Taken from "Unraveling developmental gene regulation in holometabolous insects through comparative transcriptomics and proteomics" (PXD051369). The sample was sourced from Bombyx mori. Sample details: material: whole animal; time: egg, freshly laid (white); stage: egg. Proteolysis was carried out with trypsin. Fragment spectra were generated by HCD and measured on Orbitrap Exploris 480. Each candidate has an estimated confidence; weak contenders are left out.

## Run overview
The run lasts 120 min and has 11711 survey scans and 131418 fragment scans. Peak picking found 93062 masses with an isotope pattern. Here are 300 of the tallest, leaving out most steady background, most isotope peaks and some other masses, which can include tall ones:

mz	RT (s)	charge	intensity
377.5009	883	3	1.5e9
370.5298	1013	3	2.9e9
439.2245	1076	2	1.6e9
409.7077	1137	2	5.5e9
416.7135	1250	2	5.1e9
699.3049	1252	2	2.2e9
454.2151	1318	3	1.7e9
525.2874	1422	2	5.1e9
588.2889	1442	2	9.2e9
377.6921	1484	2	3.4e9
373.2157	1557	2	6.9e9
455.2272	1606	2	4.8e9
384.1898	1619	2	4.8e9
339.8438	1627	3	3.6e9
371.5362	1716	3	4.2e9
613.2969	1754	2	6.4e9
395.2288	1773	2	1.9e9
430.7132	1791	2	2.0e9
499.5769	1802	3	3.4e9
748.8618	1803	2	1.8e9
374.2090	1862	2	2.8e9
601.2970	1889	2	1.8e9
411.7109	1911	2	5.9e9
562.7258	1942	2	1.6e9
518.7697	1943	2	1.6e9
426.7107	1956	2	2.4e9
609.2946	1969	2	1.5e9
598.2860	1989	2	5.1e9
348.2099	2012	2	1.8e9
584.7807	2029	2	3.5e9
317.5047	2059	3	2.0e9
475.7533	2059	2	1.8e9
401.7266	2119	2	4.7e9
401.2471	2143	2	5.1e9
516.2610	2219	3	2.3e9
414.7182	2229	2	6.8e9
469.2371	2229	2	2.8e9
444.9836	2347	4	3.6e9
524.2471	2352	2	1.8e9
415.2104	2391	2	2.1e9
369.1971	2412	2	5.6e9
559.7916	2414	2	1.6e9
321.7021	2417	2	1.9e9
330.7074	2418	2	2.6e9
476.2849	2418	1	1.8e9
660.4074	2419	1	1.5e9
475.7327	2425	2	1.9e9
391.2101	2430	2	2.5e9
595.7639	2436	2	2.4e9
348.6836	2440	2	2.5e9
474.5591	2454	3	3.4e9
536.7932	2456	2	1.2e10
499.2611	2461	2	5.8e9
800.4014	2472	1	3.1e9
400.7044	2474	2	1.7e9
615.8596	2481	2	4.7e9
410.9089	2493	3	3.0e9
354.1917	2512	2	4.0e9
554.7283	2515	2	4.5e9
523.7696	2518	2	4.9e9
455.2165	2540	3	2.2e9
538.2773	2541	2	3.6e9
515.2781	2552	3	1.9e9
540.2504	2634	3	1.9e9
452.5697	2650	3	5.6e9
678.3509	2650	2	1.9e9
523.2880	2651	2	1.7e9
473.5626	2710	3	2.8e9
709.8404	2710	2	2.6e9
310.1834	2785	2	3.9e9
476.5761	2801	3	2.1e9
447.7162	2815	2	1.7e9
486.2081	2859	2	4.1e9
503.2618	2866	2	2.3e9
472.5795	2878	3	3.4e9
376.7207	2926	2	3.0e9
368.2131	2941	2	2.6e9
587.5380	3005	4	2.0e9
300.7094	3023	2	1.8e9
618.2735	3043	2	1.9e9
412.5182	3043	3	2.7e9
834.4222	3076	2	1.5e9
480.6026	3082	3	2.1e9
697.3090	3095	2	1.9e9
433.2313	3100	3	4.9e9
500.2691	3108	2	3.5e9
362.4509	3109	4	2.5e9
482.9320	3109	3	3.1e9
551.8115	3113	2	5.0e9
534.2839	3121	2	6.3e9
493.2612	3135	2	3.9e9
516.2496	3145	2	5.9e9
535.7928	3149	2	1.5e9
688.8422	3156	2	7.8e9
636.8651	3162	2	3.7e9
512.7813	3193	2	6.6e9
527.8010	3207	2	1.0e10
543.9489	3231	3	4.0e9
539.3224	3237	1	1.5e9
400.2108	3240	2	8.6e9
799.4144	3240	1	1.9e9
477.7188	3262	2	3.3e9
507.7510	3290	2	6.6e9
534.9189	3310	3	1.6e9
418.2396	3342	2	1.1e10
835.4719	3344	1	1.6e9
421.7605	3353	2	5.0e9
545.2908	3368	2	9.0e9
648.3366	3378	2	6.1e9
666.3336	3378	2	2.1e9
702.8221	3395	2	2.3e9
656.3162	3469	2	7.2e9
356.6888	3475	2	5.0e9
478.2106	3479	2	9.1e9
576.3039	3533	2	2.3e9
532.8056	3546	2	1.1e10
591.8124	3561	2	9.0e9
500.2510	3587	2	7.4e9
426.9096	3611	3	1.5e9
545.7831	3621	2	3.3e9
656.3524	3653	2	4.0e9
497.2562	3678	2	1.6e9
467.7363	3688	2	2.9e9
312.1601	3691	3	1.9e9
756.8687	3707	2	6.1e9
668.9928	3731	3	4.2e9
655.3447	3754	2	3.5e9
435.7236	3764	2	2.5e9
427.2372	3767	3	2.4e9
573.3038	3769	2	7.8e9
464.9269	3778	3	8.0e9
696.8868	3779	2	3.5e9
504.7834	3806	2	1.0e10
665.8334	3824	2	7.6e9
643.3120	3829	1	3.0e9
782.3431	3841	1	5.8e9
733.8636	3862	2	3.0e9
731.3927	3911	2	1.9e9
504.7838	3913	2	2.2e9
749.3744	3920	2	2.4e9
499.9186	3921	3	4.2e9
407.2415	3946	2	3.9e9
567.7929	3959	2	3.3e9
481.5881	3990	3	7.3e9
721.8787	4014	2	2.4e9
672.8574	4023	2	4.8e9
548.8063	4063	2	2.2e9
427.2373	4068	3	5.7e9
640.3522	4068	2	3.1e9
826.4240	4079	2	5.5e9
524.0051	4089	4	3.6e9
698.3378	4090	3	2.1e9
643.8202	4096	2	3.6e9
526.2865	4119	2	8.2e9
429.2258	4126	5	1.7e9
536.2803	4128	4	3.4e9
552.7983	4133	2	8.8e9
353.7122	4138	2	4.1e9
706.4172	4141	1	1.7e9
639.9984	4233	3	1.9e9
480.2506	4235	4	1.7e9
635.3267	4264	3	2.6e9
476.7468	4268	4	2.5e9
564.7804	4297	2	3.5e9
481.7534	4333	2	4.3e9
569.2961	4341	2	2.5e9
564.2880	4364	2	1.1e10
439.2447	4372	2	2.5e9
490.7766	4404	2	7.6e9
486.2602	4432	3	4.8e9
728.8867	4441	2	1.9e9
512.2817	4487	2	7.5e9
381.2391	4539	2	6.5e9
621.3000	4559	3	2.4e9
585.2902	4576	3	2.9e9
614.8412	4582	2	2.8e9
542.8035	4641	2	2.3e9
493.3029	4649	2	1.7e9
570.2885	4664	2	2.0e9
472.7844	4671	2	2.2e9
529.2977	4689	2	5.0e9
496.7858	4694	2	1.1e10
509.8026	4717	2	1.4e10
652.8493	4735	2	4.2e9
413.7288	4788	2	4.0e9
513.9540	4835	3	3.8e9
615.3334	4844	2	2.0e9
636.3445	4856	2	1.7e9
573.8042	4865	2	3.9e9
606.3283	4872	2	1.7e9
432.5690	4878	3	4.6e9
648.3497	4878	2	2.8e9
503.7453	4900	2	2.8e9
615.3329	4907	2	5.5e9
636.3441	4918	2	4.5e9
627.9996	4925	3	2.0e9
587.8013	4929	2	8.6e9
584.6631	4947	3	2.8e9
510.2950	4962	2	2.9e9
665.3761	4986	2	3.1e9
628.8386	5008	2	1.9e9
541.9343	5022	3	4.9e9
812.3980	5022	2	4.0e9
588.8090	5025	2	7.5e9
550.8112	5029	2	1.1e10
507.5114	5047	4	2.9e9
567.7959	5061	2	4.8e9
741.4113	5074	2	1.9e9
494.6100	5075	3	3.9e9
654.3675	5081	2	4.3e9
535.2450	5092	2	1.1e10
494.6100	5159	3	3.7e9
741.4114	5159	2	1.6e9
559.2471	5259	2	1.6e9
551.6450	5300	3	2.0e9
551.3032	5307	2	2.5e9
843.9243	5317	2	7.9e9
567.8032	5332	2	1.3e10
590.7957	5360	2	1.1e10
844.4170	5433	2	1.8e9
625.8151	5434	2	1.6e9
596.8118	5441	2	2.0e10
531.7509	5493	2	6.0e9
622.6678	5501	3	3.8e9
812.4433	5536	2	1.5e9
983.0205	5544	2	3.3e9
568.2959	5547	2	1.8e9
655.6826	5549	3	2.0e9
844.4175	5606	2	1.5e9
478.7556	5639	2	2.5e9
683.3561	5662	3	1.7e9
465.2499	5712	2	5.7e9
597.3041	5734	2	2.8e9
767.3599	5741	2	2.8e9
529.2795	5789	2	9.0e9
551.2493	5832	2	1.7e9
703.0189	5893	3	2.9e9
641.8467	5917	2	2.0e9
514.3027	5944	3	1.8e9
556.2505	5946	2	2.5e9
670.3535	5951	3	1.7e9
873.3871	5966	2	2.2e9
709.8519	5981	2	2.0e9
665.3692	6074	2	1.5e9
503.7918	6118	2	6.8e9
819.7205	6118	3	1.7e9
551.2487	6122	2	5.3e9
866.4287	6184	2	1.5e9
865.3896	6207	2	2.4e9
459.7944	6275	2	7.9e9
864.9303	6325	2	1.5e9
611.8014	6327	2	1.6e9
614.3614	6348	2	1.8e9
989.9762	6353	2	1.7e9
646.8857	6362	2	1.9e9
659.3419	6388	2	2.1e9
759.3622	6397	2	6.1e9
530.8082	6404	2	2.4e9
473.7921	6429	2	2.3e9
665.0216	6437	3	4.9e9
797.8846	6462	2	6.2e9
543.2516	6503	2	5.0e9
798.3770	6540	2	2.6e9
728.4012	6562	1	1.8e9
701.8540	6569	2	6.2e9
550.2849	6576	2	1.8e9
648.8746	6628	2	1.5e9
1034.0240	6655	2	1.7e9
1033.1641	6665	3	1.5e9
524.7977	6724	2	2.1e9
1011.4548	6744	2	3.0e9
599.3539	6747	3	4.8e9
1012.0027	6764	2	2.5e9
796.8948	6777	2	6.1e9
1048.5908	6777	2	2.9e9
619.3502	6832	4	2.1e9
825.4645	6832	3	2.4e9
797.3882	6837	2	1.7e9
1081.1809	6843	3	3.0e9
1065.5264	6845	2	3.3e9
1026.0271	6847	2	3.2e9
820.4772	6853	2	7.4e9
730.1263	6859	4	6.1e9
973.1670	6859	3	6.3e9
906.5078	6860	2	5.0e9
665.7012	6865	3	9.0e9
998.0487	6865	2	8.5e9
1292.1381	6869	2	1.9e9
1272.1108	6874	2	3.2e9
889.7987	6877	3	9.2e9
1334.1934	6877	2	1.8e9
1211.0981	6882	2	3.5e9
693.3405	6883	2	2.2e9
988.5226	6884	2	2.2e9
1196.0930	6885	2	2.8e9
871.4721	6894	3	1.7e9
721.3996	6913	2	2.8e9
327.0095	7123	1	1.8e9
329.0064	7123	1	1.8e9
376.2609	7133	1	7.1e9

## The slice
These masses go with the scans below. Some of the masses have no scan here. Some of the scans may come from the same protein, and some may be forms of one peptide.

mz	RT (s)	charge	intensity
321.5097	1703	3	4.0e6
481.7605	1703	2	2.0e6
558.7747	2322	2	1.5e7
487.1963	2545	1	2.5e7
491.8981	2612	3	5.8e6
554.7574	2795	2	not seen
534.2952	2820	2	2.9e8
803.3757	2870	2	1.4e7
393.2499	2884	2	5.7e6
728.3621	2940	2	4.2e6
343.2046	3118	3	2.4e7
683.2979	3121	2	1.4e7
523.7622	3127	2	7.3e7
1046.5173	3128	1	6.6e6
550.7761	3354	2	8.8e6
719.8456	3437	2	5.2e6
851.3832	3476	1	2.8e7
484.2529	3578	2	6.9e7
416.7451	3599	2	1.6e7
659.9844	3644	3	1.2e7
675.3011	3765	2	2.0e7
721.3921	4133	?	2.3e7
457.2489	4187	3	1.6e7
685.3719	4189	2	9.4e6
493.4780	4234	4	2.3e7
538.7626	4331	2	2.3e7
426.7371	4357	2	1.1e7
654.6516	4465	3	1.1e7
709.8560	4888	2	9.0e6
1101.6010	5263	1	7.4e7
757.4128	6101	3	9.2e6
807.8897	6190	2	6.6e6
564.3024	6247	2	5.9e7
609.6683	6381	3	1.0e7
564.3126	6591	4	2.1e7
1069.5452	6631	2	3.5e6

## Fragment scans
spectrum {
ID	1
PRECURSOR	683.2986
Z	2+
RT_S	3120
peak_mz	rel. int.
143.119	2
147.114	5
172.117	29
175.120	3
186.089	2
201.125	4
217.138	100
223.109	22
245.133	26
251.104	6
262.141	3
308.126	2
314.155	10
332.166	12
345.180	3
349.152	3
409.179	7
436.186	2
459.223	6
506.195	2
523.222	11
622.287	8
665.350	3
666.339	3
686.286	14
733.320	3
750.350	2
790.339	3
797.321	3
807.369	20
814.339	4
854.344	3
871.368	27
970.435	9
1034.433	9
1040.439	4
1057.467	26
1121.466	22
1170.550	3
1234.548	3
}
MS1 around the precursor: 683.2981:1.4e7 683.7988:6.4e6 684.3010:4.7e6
Peptide call: MLSYGQYNM[Oxidation]DK
Confidence: 99%
From: Sex-specific storage-protein 1 (SP1, P09179)
Peak labels: 147.114 = y1, 262.141 = y2, 409.179 = y3, 523.222 = y4, 686.286 = y5, 814.339 = y6, 871.368 = y7, 436.186 = y7^2+, 1034.433 = y8, 1121.466 = y9, 1234.548 = y10, 245.133 = b2, 332.166 = b3, 345.180 = y3-64, 459.223 = y4-64, 506.195 = y4-17, 622.287 = y5-64, 750.350 = y6-64, 797.321 = y6-17, 807.369 = y7-64, 854.344 = y7-17, 970.435 = y8-64, 1057.467 = y9-64, 1170.550 = y10-64, 314.155 = b3-18, 217.138 = a2, 186.089 = internal GQ, 201.125 = internal LS, 223.109 = internal SY-28, 251.104 = internal SY, 308.126 = internal SYG, 349.152 = internal YGQ

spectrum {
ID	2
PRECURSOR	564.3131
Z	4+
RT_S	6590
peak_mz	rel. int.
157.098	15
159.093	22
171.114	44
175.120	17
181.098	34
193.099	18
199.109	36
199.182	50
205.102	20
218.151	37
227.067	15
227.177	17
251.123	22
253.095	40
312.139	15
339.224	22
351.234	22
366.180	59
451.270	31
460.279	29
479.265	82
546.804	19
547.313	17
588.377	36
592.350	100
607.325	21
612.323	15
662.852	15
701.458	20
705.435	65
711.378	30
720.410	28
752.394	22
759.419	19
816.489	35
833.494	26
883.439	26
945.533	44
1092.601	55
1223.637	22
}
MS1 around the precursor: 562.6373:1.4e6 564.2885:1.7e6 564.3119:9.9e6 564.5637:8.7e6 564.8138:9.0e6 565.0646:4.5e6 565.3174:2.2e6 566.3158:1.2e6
Peptide call: LLDHILQPTMFEDIKEIAK
Confidence: 99%
From: Sex-specific storage-protein 1 (SP1, P09179)
Peak labels: 218.151 = y2, 460.279 = y4, 588.377 = y5, 701.458 = y6, 351.234 = y6^2+, 816.489 = y7, 945.533 = y8, 1092.601 = y9, 546.804 = y9^2+, 1223.637 = y10, 612.323 = y10^2+, 662.852 = y11^2+, 711.378 = y12^2+, 227.177 = b2, 479.265 = b4, 592.350 = b5, 705.435 = b6, 833.494 = b7, 199.182 = a2, 451.270 = a4, 171.114 = internal PT-28, 181.098 = internal PT-18, 199.109 = internal PT, 253.095 = internal DH, 366.180 = internal LDH

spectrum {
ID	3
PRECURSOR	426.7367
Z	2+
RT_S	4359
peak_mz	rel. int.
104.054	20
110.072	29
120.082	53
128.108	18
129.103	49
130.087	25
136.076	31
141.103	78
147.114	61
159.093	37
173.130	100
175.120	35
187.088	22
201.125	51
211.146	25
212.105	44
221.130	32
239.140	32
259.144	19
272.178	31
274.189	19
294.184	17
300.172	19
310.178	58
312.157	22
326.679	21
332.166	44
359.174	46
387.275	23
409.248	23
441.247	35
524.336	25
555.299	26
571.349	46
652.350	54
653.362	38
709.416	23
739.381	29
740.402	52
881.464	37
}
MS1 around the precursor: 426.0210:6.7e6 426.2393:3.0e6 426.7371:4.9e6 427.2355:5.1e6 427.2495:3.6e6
Peptide call: ISPNFFK
Confidence: 95%
From: Uncharacterized protein (A0A8R2AH50)
Peak labels: 147.114 = y1, 294.184 = y2, 555.299 = y4, 652.350 = y5, 326.679 = y5^2+, 739.381 = y6, 201.125 = b2, 129.103 = y1-18, 130.087 = y1-17, 173.130 = a2, 359.174 = internal PNF, 120.082 = imm(F)

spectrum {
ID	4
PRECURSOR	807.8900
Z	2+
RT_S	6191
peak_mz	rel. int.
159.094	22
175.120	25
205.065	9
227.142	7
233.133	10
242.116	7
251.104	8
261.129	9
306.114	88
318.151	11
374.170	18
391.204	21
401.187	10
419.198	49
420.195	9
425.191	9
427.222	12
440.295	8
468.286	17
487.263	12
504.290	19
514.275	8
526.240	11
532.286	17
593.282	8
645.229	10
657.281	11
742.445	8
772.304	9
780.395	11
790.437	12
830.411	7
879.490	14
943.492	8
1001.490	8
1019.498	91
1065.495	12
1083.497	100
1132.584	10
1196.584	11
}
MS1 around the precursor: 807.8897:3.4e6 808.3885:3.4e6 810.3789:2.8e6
Peptide call: TGM[Oxidation]LLPTLDMTM[Oxidation]MK
Confidence: 55%
Also possible: TGM[Oxidation]LLPTLDMTMM[Oxidation]K 45%
Positional isomers that this scan does not fully resolve.
From: Sex-specific storage-protein 1 (SP1, P09179)
Peak labels for the leading candidate: 425.191 = y3, 526.240 = y4, 657.281 = y5, 772.304 = y6, 1083.497 = y9, 1196.584 = y10, 306.114 = b3, 419.198 = b4, 532.286 = b5, 261.129 = y2-17, 593.282 = y5-64, 1019.498 = y9-64, 1065.495 = y9-18, 1132.584 = y10-64, 242.116 = b3-64, 401.187 = b4-18, 468.286 = b5-64, 514.275 = b5-18, 391.204 = a4, 504.290 = a5, 205.065 = internal GM[Oxidation], 318.151 = internal GM[Oxidation]L, 427.222 = internal PTLD

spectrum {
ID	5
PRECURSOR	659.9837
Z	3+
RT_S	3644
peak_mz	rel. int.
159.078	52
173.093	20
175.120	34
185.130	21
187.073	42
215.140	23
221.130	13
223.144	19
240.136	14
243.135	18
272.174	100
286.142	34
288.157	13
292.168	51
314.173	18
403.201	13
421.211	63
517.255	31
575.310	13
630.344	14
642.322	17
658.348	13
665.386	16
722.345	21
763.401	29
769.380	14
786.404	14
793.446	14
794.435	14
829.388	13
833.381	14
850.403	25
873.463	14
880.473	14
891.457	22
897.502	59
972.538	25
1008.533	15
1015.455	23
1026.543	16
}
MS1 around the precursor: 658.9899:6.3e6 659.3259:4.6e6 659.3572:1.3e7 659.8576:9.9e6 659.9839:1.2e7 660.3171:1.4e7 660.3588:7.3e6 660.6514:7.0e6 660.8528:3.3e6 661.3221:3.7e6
Peptide call: GETFVHTNELQM[Oxidation]EEAVK
Confidence: 90%
From: Sex-specific storage-protein 1 (SP1, P09179)
Peak labels: 575.310 = y5, 288.157 = y5^2+, 722.345 = y6, 850.403 = y7, 187.073 = b2, 1015.455 = b9, 658.348 = y6-64, 786.404 = y7-64, 833.381 = y7-17, 159.078 = a2

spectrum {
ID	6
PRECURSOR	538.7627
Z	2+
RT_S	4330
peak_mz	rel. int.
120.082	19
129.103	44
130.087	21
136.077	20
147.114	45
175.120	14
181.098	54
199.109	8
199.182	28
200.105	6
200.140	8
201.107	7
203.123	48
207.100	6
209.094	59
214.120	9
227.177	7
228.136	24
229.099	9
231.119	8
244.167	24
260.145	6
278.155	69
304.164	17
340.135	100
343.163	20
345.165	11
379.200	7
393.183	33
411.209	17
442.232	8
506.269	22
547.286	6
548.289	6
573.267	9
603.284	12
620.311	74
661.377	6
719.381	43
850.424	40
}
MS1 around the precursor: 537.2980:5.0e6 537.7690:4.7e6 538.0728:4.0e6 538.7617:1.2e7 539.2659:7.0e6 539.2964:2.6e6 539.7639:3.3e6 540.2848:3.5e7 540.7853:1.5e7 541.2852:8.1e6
Peptide call: EPMVNLDMK
Confidence: 99%
From: Sex-specific storage-protein 1 (SP1, P09179)
Peak labels: 147.114 = y1, 278.155 = y2, 393.183 = y3, 506.269 = y4, 620.311 = y5, 719.381 = y6, 850.424 = y7, 129.103 = y1-18, 130.087 = y1-17, 260.145 = y2-18, 603.284 = y5-17, 209.094 = b2-18, 340.135 = b3-18, 199.109 = a2, 200.140 = internal NL-28, 203.123 = internal MV-28, 214.120 = internal VN, 228.136 = internal NL, 231.119 = internal MV, 343.163 = internal NLD, 442.232 = internal VNLD

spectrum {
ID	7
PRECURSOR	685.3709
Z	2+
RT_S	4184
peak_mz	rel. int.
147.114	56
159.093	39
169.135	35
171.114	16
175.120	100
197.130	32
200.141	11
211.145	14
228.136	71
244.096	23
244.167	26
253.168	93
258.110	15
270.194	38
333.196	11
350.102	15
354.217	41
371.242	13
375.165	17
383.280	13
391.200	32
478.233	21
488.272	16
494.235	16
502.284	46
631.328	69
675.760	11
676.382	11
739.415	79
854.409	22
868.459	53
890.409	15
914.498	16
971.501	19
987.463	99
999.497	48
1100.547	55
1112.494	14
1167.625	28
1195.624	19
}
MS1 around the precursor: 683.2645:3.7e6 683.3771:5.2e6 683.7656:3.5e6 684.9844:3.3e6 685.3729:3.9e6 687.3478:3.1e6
Peptide call: IRLPSGDEMPVR
Confidence: 99%
From: Sex-specific storage-protein 1 (SP1, P09179)
Peak labels: 175.120 = y1, 371.242 = y3, 502.284 = y4, 631.328 = y5, 890.409 = y8, 987.463 = y9, 494.235 = y9^2+, 1100.547 = y10, 270.194 = b2, 383.280 = b3, 739.415 = b7, 868.459 = b8, 999.497 = b9, 1195.624 = b11, 354.217 = y3-17, 253.168 = b2-17, 971.501 = a9, 1167.625 = a11, 169.135 = internal PV-28, 197.130 = internal PV, 211.145 = internal LP

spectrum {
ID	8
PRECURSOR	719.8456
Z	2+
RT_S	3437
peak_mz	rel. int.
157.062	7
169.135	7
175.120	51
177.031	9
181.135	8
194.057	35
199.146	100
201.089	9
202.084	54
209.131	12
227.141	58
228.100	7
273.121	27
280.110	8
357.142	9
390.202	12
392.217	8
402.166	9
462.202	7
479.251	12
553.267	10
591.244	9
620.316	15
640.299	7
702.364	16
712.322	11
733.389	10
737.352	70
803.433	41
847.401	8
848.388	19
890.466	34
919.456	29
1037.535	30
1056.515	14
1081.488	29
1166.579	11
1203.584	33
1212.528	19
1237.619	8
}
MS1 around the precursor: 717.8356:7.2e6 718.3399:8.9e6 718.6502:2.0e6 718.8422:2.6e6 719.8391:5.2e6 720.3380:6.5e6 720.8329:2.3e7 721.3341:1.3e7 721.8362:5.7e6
Peptide call: SNAEFSPNLSSASK
Confidence: 99%
From: Uncharacterized protein (A0A8R2AH50)
Peak labels: 392.217 = y4, 479.251 = y5, 803.433 = y8, 890.466 = y9, 1037.535 = y10, 1166.579 = y11, 1237.619 = y12, 202.084 = b2, 273.121 = b3, 402.166 = b4, 462.202 = internal NAEF

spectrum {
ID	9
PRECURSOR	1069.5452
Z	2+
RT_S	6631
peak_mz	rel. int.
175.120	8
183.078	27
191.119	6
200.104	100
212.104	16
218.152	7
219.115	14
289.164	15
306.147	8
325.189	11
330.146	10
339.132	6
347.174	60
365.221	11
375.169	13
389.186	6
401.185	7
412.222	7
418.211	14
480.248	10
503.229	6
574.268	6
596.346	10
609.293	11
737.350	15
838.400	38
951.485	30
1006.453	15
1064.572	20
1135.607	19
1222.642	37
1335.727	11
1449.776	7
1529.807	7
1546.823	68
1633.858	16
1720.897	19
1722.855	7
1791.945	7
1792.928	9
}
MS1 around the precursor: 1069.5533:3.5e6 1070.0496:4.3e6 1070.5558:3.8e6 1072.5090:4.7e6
Peptide call: AQFASSPNLSALLTQEDFAK
Confidence: 99%
From: Uncharacterized protein (A0A8R2AH50)
Peak labels: 218.152 = y2, 365.221 = y3, 480.248 = y4, 609.293 = y5, 737.350 = y6, 838.400 = y7, 951.485 = y8, 1064.572 = y9, 1135.607 = y10, 1222.642 = y11, 1335.727 = y12, 1449.776 = y13, 1546.823 = y14, 1633.858 = y15, 1720.897 = y16, 200.104 = b2, 347.174 = b3, 418.211 = b4, 1529.807 = b15, 183.078 = b2-17, 330.146 = b3-17, 401.185 = b4-17, 574.268 = b6-18, 191.119 = internal FA-28, 212.104 = internal PN, 219.115 = internal FA, 306.147 = internal FAS, 325.189 = internal PNL, 412.222 = internal SPNL, 596.346 = internal PNLSAL

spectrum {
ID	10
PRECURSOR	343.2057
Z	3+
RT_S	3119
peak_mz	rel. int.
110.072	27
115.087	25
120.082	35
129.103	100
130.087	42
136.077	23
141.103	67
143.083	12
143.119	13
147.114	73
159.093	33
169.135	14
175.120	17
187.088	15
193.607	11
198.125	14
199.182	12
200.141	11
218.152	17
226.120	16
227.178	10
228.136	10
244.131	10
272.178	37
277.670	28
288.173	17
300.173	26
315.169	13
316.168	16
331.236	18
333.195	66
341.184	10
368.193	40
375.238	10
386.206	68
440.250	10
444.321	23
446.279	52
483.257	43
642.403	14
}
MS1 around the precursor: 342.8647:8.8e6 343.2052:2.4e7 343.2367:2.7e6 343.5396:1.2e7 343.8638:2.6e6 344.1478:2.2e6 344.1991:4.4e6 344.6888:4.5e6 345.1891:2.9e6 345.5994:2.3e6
Peptide call: AAKDPVLWK
Confidence: 99%
From: Sex-specific storage-protein 1 (SP1, P09179)
Peak labels: 147.114 = y1, 333.195 = y2, 446.279 = y3, 642.403 = y5, 143.083 = b2, 386.206 = b4, 193.607 = b4^2+, 483.257 = b5, 129.103 = y1-18, 130.087 = y1-17, 316.168 = y2-17, 368.193 = b4-18, 115.087 = a2, 200.141 = internal AK, 244.131 = internal KD, 272.178 = internal LW-28, 300.173 = internal LW, 315.169 = internal AKD, 341.184 = internal KDP, 159.093 = imm(W)

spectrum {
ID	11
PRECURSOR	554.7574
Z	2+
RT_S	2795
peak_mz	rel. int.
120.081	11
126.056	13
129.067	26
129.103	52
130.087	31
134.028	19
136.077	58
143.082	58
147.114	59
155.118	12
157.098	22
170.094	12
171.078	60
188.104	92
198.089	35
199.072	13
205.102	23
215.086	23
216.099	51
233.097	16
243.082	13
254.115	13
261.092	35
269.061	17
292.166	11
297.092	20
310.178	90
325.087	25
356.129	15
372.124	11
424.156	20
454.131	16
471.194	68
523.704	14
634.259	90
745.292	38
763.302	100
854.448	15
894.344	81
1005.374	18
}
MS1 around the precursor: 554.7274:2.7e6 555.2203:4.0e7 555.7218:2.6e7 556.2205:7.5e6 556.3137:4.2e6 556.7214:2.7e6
Peptide call: EPM[Oxidation]VNLDM[Oxidation]K
Confidence: 60%
From: Sex-specific storage-protein 1 (SP1, P09179), if the peptide is right
Peak labels: 147.114 = y1, 129.103 = y1-18, 130.087 = y1-17, 356.129 = b3-18

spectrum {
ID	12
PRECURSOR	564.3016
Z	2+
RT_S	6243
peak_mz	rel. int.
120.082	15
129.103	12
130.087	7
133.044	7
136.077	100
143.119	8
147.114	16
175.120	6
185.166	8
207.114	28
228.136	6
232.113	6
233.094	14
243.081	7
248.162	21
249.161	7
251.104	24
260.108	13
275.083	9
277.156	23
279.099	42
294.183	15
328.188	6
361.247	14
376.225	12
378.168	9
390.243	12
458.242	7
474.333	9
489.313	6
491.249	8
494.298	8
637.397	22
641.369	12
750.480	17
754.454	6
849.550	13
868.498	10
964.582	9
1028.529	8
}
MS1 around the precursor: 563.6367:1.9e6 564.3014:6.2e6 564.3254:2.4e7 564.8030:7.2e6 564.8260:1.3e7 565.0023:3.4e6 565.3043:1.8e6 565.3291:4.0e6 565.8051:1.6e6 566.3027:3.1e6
Peptide call: VC[Carbamidomethyl]NIFTVFK
Confidence: 99%
From: Sex-specific storage-protein 1 (SP1, P09179)
Peak labels: 147.114 = y1, 294.183 = y2, 494.298 = y4, 641.369 = y5, 754.454 = y6, 868.498 = y7, 1028.529 = y8, 260.108 = b2, 129.103 = y1-18, 130.087 = y1-17, 277.156 = y2-17, 376.225 = y3-17, 232.113 = a2, 120.082 = imm(F), 133.044 = imm(C(cam))
Further peaks fit a co-eluting peptide: YDVIYLITK [z=2] - 248.162 = y2, 279.099 = b2, 361.247 = y3, 378.168 = b3, 474.333 = y4, 637.397 = y5, 750.480 = y6, 849.550 = y7, 964.582 = y8

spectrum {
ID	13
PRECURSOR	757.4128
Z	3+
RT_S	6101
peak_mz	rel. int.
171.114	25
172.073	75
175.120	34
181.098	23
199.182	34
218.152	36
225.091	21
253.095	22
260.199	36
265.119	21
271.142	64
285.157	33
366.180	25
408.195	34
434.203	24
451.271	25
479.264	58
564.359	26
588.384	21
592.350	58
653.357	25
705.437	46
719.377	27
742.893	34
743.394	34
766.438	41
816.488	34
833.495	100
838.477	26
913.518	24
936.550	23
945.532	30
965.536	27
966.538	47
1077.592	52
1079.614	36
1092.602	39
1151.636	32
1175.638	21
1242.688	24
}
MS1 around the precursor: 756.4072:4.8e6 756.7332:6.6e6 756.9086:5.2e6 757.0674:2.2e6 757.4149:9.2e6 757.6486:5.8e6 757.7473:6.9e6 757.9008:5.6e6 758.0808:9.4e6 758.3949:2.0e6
Relative to scan 2, this peptide measures about 15.99 Da heavier. The peaks in common include that scan's b4, b5, b6, b7, y2, y7, y8 and y9. Moved by the same mass, divided by the ion's charge: scan 2's y12^2+ to 719.377.
Peptide call: LLDHILQPTM[Oxidation]FEDIKEIAK
Confidence: 90%
From: Sex-specific storage-protein 1 (SP1, P09179)
Peak labels: 218.152 = y2, 816.488 = y7, 945.532 = y8, 1092.602 = y9, 719.377 = y12^2+, 479.264 = b4, 592.350 = b5, 705.437 = b6, 833.495 = b7, 1175.638 = y10-64, 913.518 = b8-17, 199.182 = a2, 451.271 = a4, 564.359 = a5, 366.180 = internal LDH

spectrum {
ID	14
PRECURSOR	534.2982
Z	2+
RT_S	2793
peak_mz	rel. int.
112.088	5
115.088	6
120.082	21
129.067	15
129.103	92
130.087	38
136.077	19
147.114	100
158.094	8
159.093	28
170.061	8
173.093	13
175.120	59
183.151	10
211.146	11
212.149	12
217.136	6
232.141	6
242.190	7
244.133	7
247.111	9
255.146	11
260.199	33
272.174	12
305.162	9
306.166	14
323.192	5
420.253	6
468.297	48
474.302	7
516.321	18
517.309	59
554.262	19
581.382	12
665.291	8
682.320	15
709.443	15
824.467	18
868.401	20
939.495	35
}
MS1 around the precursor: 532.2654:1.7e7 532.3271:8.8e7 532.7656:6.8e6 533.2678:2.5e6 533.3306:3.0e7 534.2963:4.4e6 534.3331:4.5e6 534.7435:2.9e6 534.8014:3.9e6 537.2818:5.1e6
Peptide call: KDDQLPVPR
Confidence: 99%
From: Uncharacterized protein (A0A8R2AH50)
Peak labels: 175.120 = y1, 272.174 = y2, 468.297 = y4, 581.382 = y5, 709.443 = y6, 824.467 = y7, 939.495 = y8, 244.133 = b2, 158.094 = y1-17, 255.146 = y2-17, 112.088 = imm(R-17)

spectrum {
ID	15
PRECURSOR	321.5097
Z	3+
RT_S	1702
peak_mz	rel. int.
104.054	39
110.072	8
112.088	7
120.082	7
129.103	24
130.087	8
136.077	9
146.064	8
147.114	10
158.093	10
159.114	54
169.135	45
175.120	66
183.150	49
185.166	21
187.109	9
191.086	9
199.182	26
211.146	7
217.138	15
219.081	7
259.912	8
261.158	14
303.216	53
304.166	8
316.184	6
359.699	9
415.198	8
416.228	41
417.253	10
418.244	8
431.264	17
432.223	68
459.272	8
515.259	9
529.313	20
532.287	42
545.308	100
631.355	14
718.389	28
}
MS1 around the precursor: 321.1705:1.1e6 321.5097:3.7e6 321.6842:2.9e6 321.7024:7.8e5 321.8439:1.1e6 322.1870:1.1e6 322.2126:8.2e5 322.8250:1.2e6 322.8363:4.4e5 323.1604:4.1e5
Peptide call: LMSVNDKR
Confidence: 99%
From: Sex-specific storage-protein 1 (SP1, P09179)
Peak labels: 175.120 = y1, 303.216 = y2, 418.244 = y3, 532.287 = y4, 631.355 = y5, 316.184 = y5^2+, 718.389 = y6, 359.699 = y6^2+, 158.093 = y1-17, 515.259 = y4-17, 217.138 = a2, 104.054 = imm(M), 112.088 = imm(R-17)

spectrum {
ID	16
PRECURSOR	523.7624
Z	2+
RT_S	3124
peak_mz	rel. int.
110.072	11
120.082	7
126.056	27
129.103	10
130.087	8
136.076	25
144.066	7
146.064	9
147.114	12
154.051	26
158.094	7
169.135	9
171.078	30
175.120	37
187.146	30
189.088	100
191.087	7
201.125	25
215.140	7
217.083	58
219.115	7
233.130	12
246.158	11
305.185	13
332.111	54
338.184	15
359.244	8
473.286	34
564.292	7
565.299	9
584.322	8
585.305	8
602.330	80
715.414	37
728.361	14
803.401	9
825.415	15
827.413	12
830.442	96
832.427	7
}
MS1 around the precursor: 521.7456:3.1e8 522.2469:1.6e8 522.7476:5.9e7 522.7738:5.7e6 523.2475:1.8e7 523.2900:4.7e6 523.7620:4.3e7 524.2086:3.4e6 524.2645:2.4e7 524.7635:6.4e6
Peptide call: SEDIENLAR
Confidence: 99%
From: Sex-specific storage-protein 1 (SP1, P09179)
Peak labels: 175.120 = y1, 246.158 = y2, 359.244 = y3, 473.286 = y4, 602.330 = y5, 715.414 = y6, 830.442 = y7, 217.083 = b2, 332.111 = b3, 158.094 = y1-17, 584.322 = y5-18, 585.305 = y5-17, 189.088 = a2

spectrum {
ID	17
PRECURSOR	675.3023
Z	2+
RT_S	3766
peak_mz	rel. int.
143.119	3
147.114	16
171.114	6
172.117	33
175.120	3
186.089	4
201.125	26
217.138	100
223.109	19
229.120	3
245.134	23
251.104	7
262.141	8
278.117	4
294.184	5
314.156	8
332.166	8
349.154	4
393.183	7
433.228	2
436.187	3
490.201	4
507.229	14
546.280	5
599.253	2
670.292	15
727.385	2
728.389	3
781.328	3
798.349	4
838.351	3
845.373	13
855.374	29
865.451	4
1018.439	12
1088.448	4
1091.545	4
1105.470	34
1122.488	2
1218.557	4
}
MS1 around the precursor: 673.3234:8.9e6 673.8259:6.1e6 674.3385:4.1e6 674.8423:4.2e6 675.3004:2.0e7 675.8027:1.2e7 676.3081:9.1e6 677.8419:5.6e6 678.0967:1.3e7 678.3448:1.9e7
Against scan 1, this peptide measures about 15.99 Da lighter. The peaks in common include scan 1's b2, b3, y1 and y2. Moved by the same mass: scan 1's y3 to 393.183, y4 to 507.229, y5 to 670.292, y6 to 798.349, y7 to 855.374.
Peptide call: MLSYGQYNMDK
Confidence: 99%
From: Sex-specific storage-protein 1 (SP1, P09179)
Peak labels: 147.114 = y1, 262.141 = y2, 393.183 = y3, 507.229 = y4, 670.292 = y5, 798.349 = y6, 855.374 = y7, 1018.439 = y8, 1105.470 = y9, 1218.557 = y10, 245.134 = b2, 332.166 = b3, 490.201 = y4-17, 781.328 = y6-17, 838.351 = y7-17, 314.156 = b3-18, 217.138 = a2, 186.089 = internal GQ, 201.125 = internal LS, 223.109 = internal SY-28, 251.104 = internal SY, 278.117 = internal YN, 349.154 = internal YGQ, 436.187 = internal SYGQ

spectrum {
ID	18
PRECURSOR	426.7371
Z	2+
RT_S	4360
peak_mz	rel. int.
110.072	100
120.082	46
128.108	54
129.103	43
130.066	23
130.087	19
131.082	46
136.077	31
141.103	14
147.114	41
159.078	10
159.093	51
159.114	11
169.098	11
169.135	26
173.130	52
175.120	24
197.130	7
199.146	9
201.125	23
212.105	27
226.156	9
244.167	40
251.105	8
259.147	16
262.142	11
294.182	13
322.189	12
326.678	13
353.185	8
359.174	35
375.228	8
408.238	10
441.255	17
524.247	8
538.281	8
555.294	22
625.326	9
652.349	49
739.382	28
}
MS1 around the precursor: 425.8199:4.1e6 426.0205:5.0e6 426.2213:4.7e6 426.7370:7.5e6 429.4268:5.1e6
Same precursor as scan 3 and at about the same time. Recurring here: scan 3's b2, y1, y2, y4, y5, y5^2+ and y6.
Peptide call: ISPNFFK
Confidence: 95%
From: Uncharacterized protein (A0A8R2AH50)
Peak labels: 147.114 = y1, 294.182 = y2, 441.255 = y3, 555.294 = y4, 652.349 = y5, 326.678 = y5^2+, 739.382 = y6, 201.125 = b2, 129.103 = y1-18, 130.087 = y1-17, 173.130 = a2, 359.174 = internal PNF, 120.082 = imm(F)

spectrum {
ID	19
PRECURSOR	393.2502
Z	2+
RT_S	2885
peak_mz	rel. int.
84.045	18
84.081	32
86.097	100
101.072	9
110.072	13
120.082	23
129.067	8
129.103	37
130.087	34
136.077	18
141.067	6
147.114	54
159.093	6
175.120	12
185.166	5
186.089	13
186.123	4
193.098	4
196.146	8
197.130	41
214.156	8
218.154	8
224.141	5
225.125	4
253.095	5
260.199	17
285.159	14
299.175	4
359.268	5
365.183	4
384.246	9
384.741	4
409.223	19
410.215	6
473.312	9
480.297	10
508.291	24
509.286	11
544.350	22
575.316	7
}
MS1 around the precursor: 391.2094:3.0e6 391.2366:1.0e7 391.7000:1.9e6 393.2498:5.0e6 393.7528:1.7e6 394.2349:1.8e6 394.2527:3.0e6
Peptide call: QLANVIK
Confidence: 99%
From: Uncharacterized protein (A0A8R2AH50)
Peak labels: 147.114 = y1, 260.199 = y2, 359.268 = y3, 473.312 = y4, 544.350 = y5, 129.103 = y1-18, 130.087 = y1-17, 224.141 = b2-18, 225.125 = b2-17, 409.223 = b4-18, 508.291 = b5-18, 101.072 = a1, 214.156 = a2, 384.246 = p-18^2+, 384.741 = p-17^2+, 186.089 = internal AN, 285.159 = internal ANV, 299.175 = internal LAN, 84.045 = imm(Q-17), 84.081 = imm(K-17), 86.097 = imm(L/I)

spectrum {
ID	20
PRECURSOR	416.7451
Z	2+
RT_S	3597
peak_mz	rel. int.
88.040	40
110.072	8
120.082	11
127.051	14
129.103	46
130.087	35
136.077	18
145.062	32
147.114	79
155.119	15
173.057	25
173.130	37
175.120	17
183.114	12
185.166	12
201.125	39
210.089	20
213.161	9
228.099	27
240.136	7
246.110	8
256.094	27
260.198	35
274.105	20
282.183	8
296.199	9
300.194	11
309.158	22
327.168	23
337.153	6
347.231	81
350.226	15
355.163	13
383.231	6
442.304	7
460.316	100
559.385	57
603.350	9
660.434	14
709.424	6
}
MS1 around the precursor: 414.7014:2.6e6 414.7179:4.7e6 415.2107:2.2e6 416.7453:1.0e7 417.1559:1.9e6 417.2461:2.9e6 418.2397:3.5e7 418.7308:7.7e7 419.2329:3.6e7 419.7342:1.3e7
Peptide call: DGTVISLK
Confidence: 99%
From: Sex-specific storage-protein 1 (SP1, P09179)
Peak labels: 147.114 = y1, 260.198 = y2, 347.231 = y3, 460.316 = y4, 559.385 = y5, 660.434 = y6, 173.057 = b2, 274.105 = b3, 129.103 = y1-18, 130.087 = y1-17, 442.304 = y4-18, 350.226 = y7-18^2+, 256.094 = b3-18, 355.163 = b4-18, 88.040 = a1, 145.062 = a2, 246.110 = a3, 173.130 = internal TV-28, 183.114 = internal TV-18, 185.166 = internal VI-28, 201.125 = internal TV, 213.161 = internal VI, 282.183 = internal VIS-18, 300.194 = internal VIS

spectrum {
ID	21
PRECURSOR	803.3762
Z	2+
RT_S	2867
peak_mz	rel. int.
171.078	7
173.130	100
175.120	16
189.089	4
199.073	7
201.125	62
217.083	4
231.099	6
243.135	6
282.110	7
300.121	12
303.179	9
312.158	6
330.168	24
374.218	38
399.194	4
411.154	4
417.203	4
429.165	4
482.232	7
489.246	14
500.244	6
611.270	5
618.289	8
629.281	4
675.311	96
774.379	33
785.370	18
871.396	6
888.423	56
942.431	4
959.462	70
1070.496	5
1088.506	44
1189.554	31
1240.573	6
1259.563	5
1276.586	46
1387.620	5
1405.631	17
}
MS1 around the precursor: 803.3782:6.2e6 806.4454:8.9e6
Peptide call: SLESTEANVGEDAGAR
Confidence: 99%
From: Uncharacterized protein (A0A8R2AH50)
Peak labels: 175.120 = y1, 303.179 = y3, 374.218 = y4, 489.246 = y5, 618.289 = y6, 675.311 = y7, 774.379 = y8, 888.423 = y9, 959.462 = y10, 1088.506 = y11, 1189.554 = y12, 1276.586 = y13, 1405.631 = y14, 201.125 = b2, 330.168 = b3, 417.203 = b4, 871.396 = y9-17, 942.431 = y10-17, 1070.496 = y11-18, 1259.563 = y13-17, 1387.620 = y14-18, 312.158 = b3-18, 399.194 = b4-18, 500.244 = b5-18, 629.281 = b6-18, 173.130 = a2, 171.078 = internal ST-18, 189.089 = internal ST, 199.073 = internal ES-18, 217.083 = internal ES, 231.099 = internal TE, 243.135 = internal LE

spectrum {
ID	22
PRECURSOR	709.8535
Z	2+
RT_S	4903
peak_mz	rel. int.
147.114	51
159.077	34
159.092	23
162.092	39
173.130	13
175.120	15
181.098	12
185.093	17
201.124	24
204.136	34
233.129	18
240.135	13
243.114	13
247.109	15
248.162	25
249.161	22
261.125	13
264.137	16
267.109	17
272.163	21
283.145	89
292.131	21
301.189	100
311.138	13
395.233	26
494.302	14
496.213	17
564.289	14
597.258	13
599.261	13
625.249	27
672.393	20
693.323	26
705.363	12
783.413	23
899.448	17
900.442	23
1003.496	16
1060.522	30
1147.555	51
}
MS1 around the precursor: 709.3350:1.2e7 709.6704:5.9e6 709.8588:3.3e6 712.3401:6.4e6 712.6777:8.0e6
Peptide call: SAISGGYGTMVFTK
Confidence: 99%
From: Sex-specific storage-protein 1 (SP1, P09179)
Peak labels: 147.114 = y1, 248.162 = y2, 395.233 = y3, 494.302 = y4, 783.413 = y7, 1003.496 = y9, 1060.522 = y10, 1147.555 = y11, 159.077 = b2, 272.163 = b3, 693.323 = b8

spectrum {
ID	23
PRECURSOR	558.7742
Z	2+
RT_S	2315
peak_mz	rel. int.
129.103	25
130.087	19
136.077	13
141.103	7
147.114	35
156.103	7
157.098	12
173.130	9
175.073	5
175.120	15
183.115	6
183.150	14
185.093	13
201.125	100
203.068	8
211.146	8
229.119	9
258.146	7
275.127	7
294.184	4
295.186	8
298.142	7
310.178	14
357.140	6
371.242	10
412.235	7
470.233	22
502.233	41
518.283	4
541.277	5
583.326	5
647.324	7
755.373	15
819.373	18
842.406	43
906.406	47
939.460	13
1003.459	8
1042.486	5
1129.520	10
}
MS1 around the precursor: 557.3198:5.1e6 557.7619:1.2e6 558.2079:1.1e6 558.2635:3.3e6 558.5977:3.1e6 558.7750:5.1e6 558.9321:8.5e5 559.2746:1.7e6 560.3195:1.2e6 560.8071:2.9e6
Peptide call: LPSGDEM[Oxidation]PVR
Confidence: 99%
From: Sex-specific storage-protein 1 (SP1, P09179)
Peak labels: 175.120 = y1, 371.242 = y3, 518.283 = y4, 647.324 = y5, 819.373 = y7, 906.406 = y8, 1003.459 = y9, 502.233 = y9^2+, 211.146 = b2, 470.233 = b5, 583.326 = y5-64, 755.373 = y7-64, 842.406 = y8-64, 939.460 = y9-64, 183.150 = a2, 357.140 = internal PSGD

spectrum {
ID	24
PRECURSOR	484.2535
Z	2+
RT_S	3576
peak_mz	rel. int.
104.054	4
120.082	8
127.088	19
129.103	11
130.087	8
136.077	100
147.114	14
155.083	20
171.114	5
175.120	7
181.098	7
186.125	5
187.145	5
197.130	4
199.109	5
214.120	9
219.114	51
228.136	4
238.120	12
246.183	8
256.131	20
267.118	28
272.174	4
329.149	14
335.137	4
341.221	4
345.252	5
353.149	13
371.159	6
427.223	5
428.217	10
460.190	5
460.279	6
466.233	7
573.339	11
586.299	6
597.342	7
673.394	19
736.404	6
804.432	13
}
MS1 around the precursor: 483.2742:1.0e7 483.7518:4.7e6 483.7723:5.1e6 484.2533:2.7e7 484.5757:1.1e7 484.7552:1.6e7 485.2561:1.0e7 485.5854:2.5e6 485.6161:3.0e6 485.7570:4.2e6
Peptide call: YMNVDVVK
Confidence: 99%
From: Sex-specific storage-protein 1 (SP1, P09179)
Peak labels: 147.114 = y1, 246.183 = y2, 345.252 = y3, 460.279 = y4, 673.394 = y6, 804.432 = y7, 129.103 = y1-18, 130.087 = y1-17, 267.118 = a2, 186.125 = internal NV-28, 214.120 = internal NV, 329.149 = internal NVD, 428.217 = internal NVDV, 460.190 = internal MNVD, 104.054 = imm(M), 136.077 = imm(Y)

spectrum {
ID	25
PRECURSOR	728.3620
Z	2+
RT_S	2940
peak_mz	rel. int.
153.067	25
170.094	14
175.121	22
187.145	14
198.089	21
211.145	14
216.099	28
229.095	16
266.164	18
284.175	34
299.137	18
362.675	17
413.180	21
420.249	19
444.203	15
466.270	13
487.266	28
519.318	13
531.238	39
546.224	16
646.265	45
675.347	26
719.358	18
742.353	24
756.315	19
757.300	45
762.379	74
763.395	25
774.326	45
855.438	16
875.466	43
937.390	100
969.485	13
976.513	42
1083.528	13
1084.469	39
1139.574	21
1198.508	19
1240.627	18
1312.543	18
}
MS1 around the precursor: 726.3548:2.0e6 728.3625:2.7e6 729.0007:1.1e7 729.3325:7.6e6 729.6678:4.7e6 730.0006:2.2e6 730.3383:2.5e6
Peptide call: QSTYTLSSTPGSAR
Confidence: 99%
From: Uncharacterized protein (A0A8R2AH50)
Peak labels: 175.121 = y1, 487.266 = y5, 675.347 = y7, 762.379 = y8, 875.466 = y9, 976.513 = y10, 1139.574 = y11, 1240.627 = y12, 216.099 = b2, 198.089 = b2-18, 299.137 = b3-18, 719.358 = p-18^2+

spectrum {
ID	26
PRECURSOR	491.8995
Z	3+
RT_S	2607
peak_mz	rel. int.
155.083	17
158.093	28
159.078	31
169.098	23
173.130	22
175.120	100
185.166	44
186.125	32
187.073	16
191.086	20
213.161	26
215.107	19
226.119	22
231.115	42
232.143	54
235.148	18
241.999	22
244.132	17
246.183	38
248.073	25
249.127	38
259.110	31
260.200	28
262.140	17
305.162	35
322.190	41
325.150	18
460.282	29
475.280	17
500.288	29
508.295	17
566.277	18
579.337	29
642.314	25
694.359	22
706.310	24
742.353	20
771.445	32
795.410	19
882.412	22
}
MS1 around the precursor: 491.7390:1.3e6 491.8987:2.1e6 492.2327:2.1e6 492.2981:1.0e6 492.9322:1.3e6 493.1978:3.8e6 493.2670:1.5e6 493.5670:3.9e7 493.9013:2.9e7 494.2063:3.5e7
Peptide call: SC[Carbamidomethyl]DKYM[Oxidation]NVDVVK
Confidence: 90%
From: Sex-specific storage-protein 1 (SP1, P09179)
Peak labels: 246.183 = y2, 173.130 = y3^2+, 460.282 = y4, 248.073 = b2

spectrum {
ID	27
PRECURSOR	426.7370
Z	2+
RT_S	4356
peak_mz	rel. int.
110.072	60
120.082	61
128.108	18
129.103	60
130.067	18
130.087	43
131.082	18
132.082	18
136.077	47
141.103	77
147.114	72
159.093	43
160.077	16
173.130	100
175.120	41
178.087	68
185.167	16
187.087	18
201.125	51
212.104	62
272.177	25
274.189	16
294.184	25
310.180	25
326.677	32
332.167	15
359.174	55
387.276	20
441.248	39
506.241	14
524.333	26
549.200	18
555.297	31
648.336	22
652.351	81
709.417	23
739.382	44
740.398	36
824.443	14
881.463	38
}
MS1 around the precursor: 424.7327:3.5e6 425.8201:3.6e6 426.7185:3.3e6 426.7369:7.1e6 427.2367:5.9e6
Same precursor as scan 18 and at about the same time. Shared peaks include scan 18's b2, y1, y2, y3, y4, y5, y5^2+ and y6.
Peptide call: ISPNFFK
Confidence: 95%
From: Uncharacterized protein (A0A8R2AH50)
Peak labels: 147.114 = y1, 294.184 = y2, 441.248 = y3, 555.297 = y4, 652.351 = y5, 326.677 = y5^2+, 739.382 = y6, 201.125 = b2, 129.103 = y1-18, 130.087 = y1-17, 173.130 = a2, 359.174 = internal PNF, 506.241 = internal PNFF, 120.082 = imm(F)
Further peaks fit a co-eluting peptide: LWVGNGEHIVR [z=3] - 175.120 = y1, 274.189 = y2, 387.276 = y3, 524.333 = y4, 824.443 = y7, 881.463 = y8

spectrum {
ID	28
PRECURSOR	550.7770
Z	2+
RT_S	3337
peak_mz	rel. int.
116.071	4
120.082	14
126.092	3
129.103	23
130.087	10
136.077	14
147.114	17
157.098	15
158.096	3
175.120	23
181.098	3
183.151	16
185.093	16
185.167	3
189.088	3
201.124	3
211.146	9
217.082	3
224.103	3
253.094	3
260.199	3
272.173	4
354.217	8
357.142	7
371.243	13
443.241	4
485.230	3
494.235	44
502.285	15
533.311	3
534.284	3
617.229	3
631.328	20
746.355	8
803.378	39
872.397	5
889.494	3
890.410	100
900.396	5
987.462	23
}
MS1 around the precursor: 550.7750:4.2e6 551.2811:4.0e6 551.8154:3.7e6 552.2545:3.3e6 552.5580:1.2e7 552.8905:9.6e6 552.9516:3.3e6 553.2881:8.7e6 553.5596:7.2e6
Relative to scan 23, the neutral mass is about 15.99 Da lighter. Recurring here: scan 23's b2, y1 and y3. Moved by the same mass: that scan's y4 to 502.285, y5 to 631.328, y7 to 803.378, y8 to 890.410, y9 to 987.462.
Peptide call: LPSGDEMPVR
Confidence: 99%
From: Sex-specific storage-protein 1 (SP1, P09179)
Peak labels: 175.120 = y1, 371.243 = y3, 502.285 = y4, 631.328 = y5, 746.355 = y6, 803.378 = y7, 890.410 = y8, 987.462 = y9, 494.235 = y9^2+, 211.146 = b2, 158.096 = y1-17, 354.217 = y3-17, 872.397 = y8-18, 485.230 = y9-18^2+, 183.151 = a2, 157.098 = internal PS-28, 185.093 = internal PS, 357.142 = internal PSGD, 617.229 = internal PSGDEM

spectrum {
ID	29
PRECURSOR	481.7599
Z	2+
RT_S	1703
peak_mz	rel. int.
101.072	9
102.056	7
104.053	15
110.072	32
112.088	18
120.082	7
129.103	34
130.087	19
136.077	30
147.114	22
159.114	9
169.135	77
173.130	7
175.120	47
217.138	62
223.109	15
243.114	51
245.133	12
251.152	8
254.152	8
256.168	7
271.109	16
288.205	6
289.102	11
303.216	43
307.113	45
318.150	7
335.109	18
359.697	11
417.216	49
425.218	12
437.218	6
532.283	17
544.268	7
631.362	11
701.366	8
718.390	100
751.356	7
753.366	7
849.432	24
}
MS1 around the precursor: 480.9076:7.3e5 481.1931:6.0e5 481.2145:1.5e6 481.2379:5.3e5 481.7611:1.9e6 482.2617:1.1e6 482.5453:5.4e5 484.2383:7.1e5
Same neutral mass as scan 15, at another charge and at about the same time. Shared peaks include that scan's y1, y2, y4, y5, y6 and y6^2+.
Peptide call: LMSVNDKR
Confidence: 99%
From: Sex-specific storage-protein 1 (SP1, P09179)
Peak labels: 175.120 = y1, 303.216 = y2, 532.283 = y4, 631.362 = y5, 718.390 = y6, 359.697 = y6^2+, 849.432 = y7, 425.218 = y7^2+, 245.133 = b2, 701.366 = y6-17, 217.138 = a2, 318.150 = internal MSV, 104.053 = imm(M), 112.088 = imm(R-17)

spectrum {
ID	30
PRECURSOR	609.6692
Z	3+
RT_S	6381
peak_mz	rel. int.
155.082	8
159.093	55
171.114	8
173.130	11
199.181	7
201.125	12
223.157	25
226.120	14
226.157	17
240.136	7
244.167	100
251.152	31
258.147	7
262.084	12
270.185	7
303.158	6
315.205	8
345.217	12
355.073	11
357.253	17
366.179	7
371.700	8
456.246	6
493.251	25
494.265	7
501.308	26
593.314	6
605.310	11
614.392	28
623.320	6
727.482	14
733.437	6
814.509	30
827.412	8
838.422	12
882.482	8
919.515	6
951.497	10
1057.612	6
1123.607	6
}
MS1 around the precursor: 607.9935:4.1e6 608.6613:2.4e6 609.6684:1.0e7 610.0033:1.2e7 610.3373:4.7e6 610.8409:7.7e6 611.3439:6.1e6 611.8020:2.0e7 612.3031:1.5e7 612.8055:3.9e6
Peptide call: HLDKEFGWSLLGSLPK
Confidence: 99%
From: Uncharacterized protein (A0A8R2AH50)
Peak labels: 244.167 = y2, 357.253 = y3, 501.308 = y5, 614.392 = y6, 727.482 = y7, 814.509 = y8, 1057.612 = y10, 251.152 = b2, 366.179 = b3, 623.320 = b5, 827.412 = b7, 226.157 = y2-18, 605.310 = b5-18, 303.158 = b5-18^2+, 223.157 = a2, 171.114 = internal LG, 173.130 = internal SL-28, 201.125 = internal SL, 240.136 = internal KE-18, 258.147 = internal KE, 159.093 = imm(W)

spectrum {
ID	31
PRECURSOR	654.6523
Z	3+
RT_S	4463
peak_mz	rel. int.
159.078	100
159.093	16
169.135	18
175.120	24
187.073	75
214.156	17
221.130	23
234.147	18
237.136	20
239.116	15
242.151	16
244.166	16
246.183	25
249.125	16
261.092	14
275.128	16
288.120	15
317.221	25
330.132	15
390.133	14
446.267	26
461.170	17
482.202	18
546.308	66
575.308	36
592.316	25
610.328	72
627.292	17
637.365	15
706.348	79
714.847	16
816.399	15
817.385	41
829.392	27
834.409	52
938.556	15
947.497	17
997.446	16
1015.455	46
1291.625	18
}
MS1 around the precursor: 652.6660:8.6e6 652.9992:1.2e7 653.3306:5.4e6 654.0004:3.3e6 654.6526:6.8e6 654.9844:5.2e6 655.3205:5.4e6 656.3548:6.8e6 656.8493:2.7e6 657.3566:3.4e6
Relative to scan 5, the neutral mass is about 15.99 Da lighter. Recurring here: scan 5's b2, b9 and y5. Moved by the same mass: that scan's y6 to 706.348, y7 to 834.409.
Peptide call: GETFVHTNELQMEEAVK
Confidence: 99%
From: Sex-specific storage-protein 1 (SP1, P09179)
Peak labels: 246.183 = y2, 317.221 = y3, 446.267 = y4, 575.308 = y5, 706.348 = y6, 834.409 = y7, 947.497 = y8, 1291.625 = y11, 714.847 = y12^2+, 187.073 = b2, 288.120 = b3, 1015.455 = b9, 816.399 = y7-18, 817.385 = y7-17, 997.446 = b9-18, 159.078 = a2, 214.156 = internal LQ-28, 221.130 = internal TF-28, 237.136 = internal VH, 239.116 = internal HT, 242.151 = internal LQ, 249.125 = internal TF, 261.092 = internal ME, 330.132 = internal EEA, 390.133 = internal MEE, 461.170 = internal MEEA, 482.202 = internal HTNE

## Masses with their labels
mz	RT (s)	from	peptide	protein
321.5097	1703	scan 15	LMSVNDKR	SP1
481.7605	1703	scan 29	LMSVNDKR	SP1
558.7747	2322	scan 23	LPSGDEM[Oxidation]PVR	SP1
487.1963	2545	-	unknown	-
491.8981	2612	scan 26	SC[Carbamidomethyl]DKYM[Oxidation]NVDVVK	SP1
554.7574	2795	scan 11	EPM[Oxidation]VNLDM[Oxidation]K (uncertain)	SP1, if the peptide is right
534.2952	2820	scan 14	KDDQLPVPR	Uncharacterized protein (A0A8R2AH50)
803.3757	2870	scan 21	SLESTEANVGEDAGAR	Uncharacterized protein (A0A8R2AH50)
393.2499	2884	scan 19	QLANVIK	Uncharacterized protein (A0A8R2AH50)
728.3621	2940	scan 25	QSTYTLSSTPGSAR	Uncharacterized protein (A0A8R2AH50)
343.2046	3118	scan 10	AAKDPVLWK	SP1
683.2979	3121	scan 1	MLSYGQYNM[Oxidation]DK	SP1
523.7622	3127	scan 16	SEDIENLAR	SP1
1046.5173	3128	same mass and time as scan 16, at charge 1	SEDIENLAR	SP1
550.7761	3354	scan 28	LPSGDEMPVR	SP1
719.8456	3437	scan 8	SNAEFSPNLSSASK	Uncharacterized protein (A0A8R2AH50)
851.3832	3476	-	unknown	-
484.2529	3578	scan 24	YMNVDVVK	SP1
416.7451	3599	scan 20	DGTVISLK	SP1
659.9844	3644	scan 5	GETFVHTNELQM[Oxidation]EEAVK	SP1
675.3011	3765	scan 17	MLSYGQYNMDK	SP1
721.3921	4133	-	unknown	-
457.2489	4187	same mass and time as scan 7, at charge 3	IRLPSGDEMPVR	SP1
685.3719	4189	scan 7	IRLPSGDEMPVR	SP1
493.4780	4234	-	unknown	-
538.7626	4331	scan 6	EPMVNLDMK	SP1
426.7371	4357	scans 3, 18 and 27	ISPNFFK	Uncharacterized protein (A0A8R2AH50)
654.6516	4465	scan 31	GETFVHTNELQMEEAVK	SP1
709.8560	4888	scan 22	SAISGGYGTMVFTK	SP1
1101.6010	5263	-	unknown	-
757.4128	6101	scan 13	LLDHILQPTM[Oxidation]FEDIKEIAK	SP1
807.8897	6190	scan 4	TGM[Oxidation]LLPTLDMTM[Oxidation]MK (site uncertain)	SP1
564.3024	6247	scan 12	VC[Carbamidomethyl]NIFTVFK	SP1
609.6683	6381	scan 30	HLDKEFGWSLLGSLPK	Uncharacterized protein (A0A8R2AH50)
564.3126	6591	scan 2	LLDHILQPTMFEDIKEIAK	SP1
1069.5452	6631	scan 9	AQFASSPNLSALLTQEDFAK	Uncharacterized protein (A0A8R2AH50)

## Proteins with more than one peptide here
- Scans 1, 2, 4, 5, 6, 7, 10, 12, 13, 15, 16, 17, 20, 22, 23, 24, 26, 28, 29 and 31: 15 peptides of Sex-specific storage-protein 1 (SP1, P09179). These scans cover residues 16-38, 47-65, 72-83, 97-113, 190-198, 308-319, 357-364, 366-374, 399-409, 436-444, 543-550 and 643-656 of its 747 residues. Scan 11 may belong here too.
- Scans 3, 8, 9, 14, 18, 19, 21, 25, 27 and 30: 8 peptides of Uncharacterized protein (A0A8R2AH50). These scans cover residues 32-47, 92-107, 179-187, 215-228, 261-267, 300-319, 351-357 and 396-409 of its 426 residues.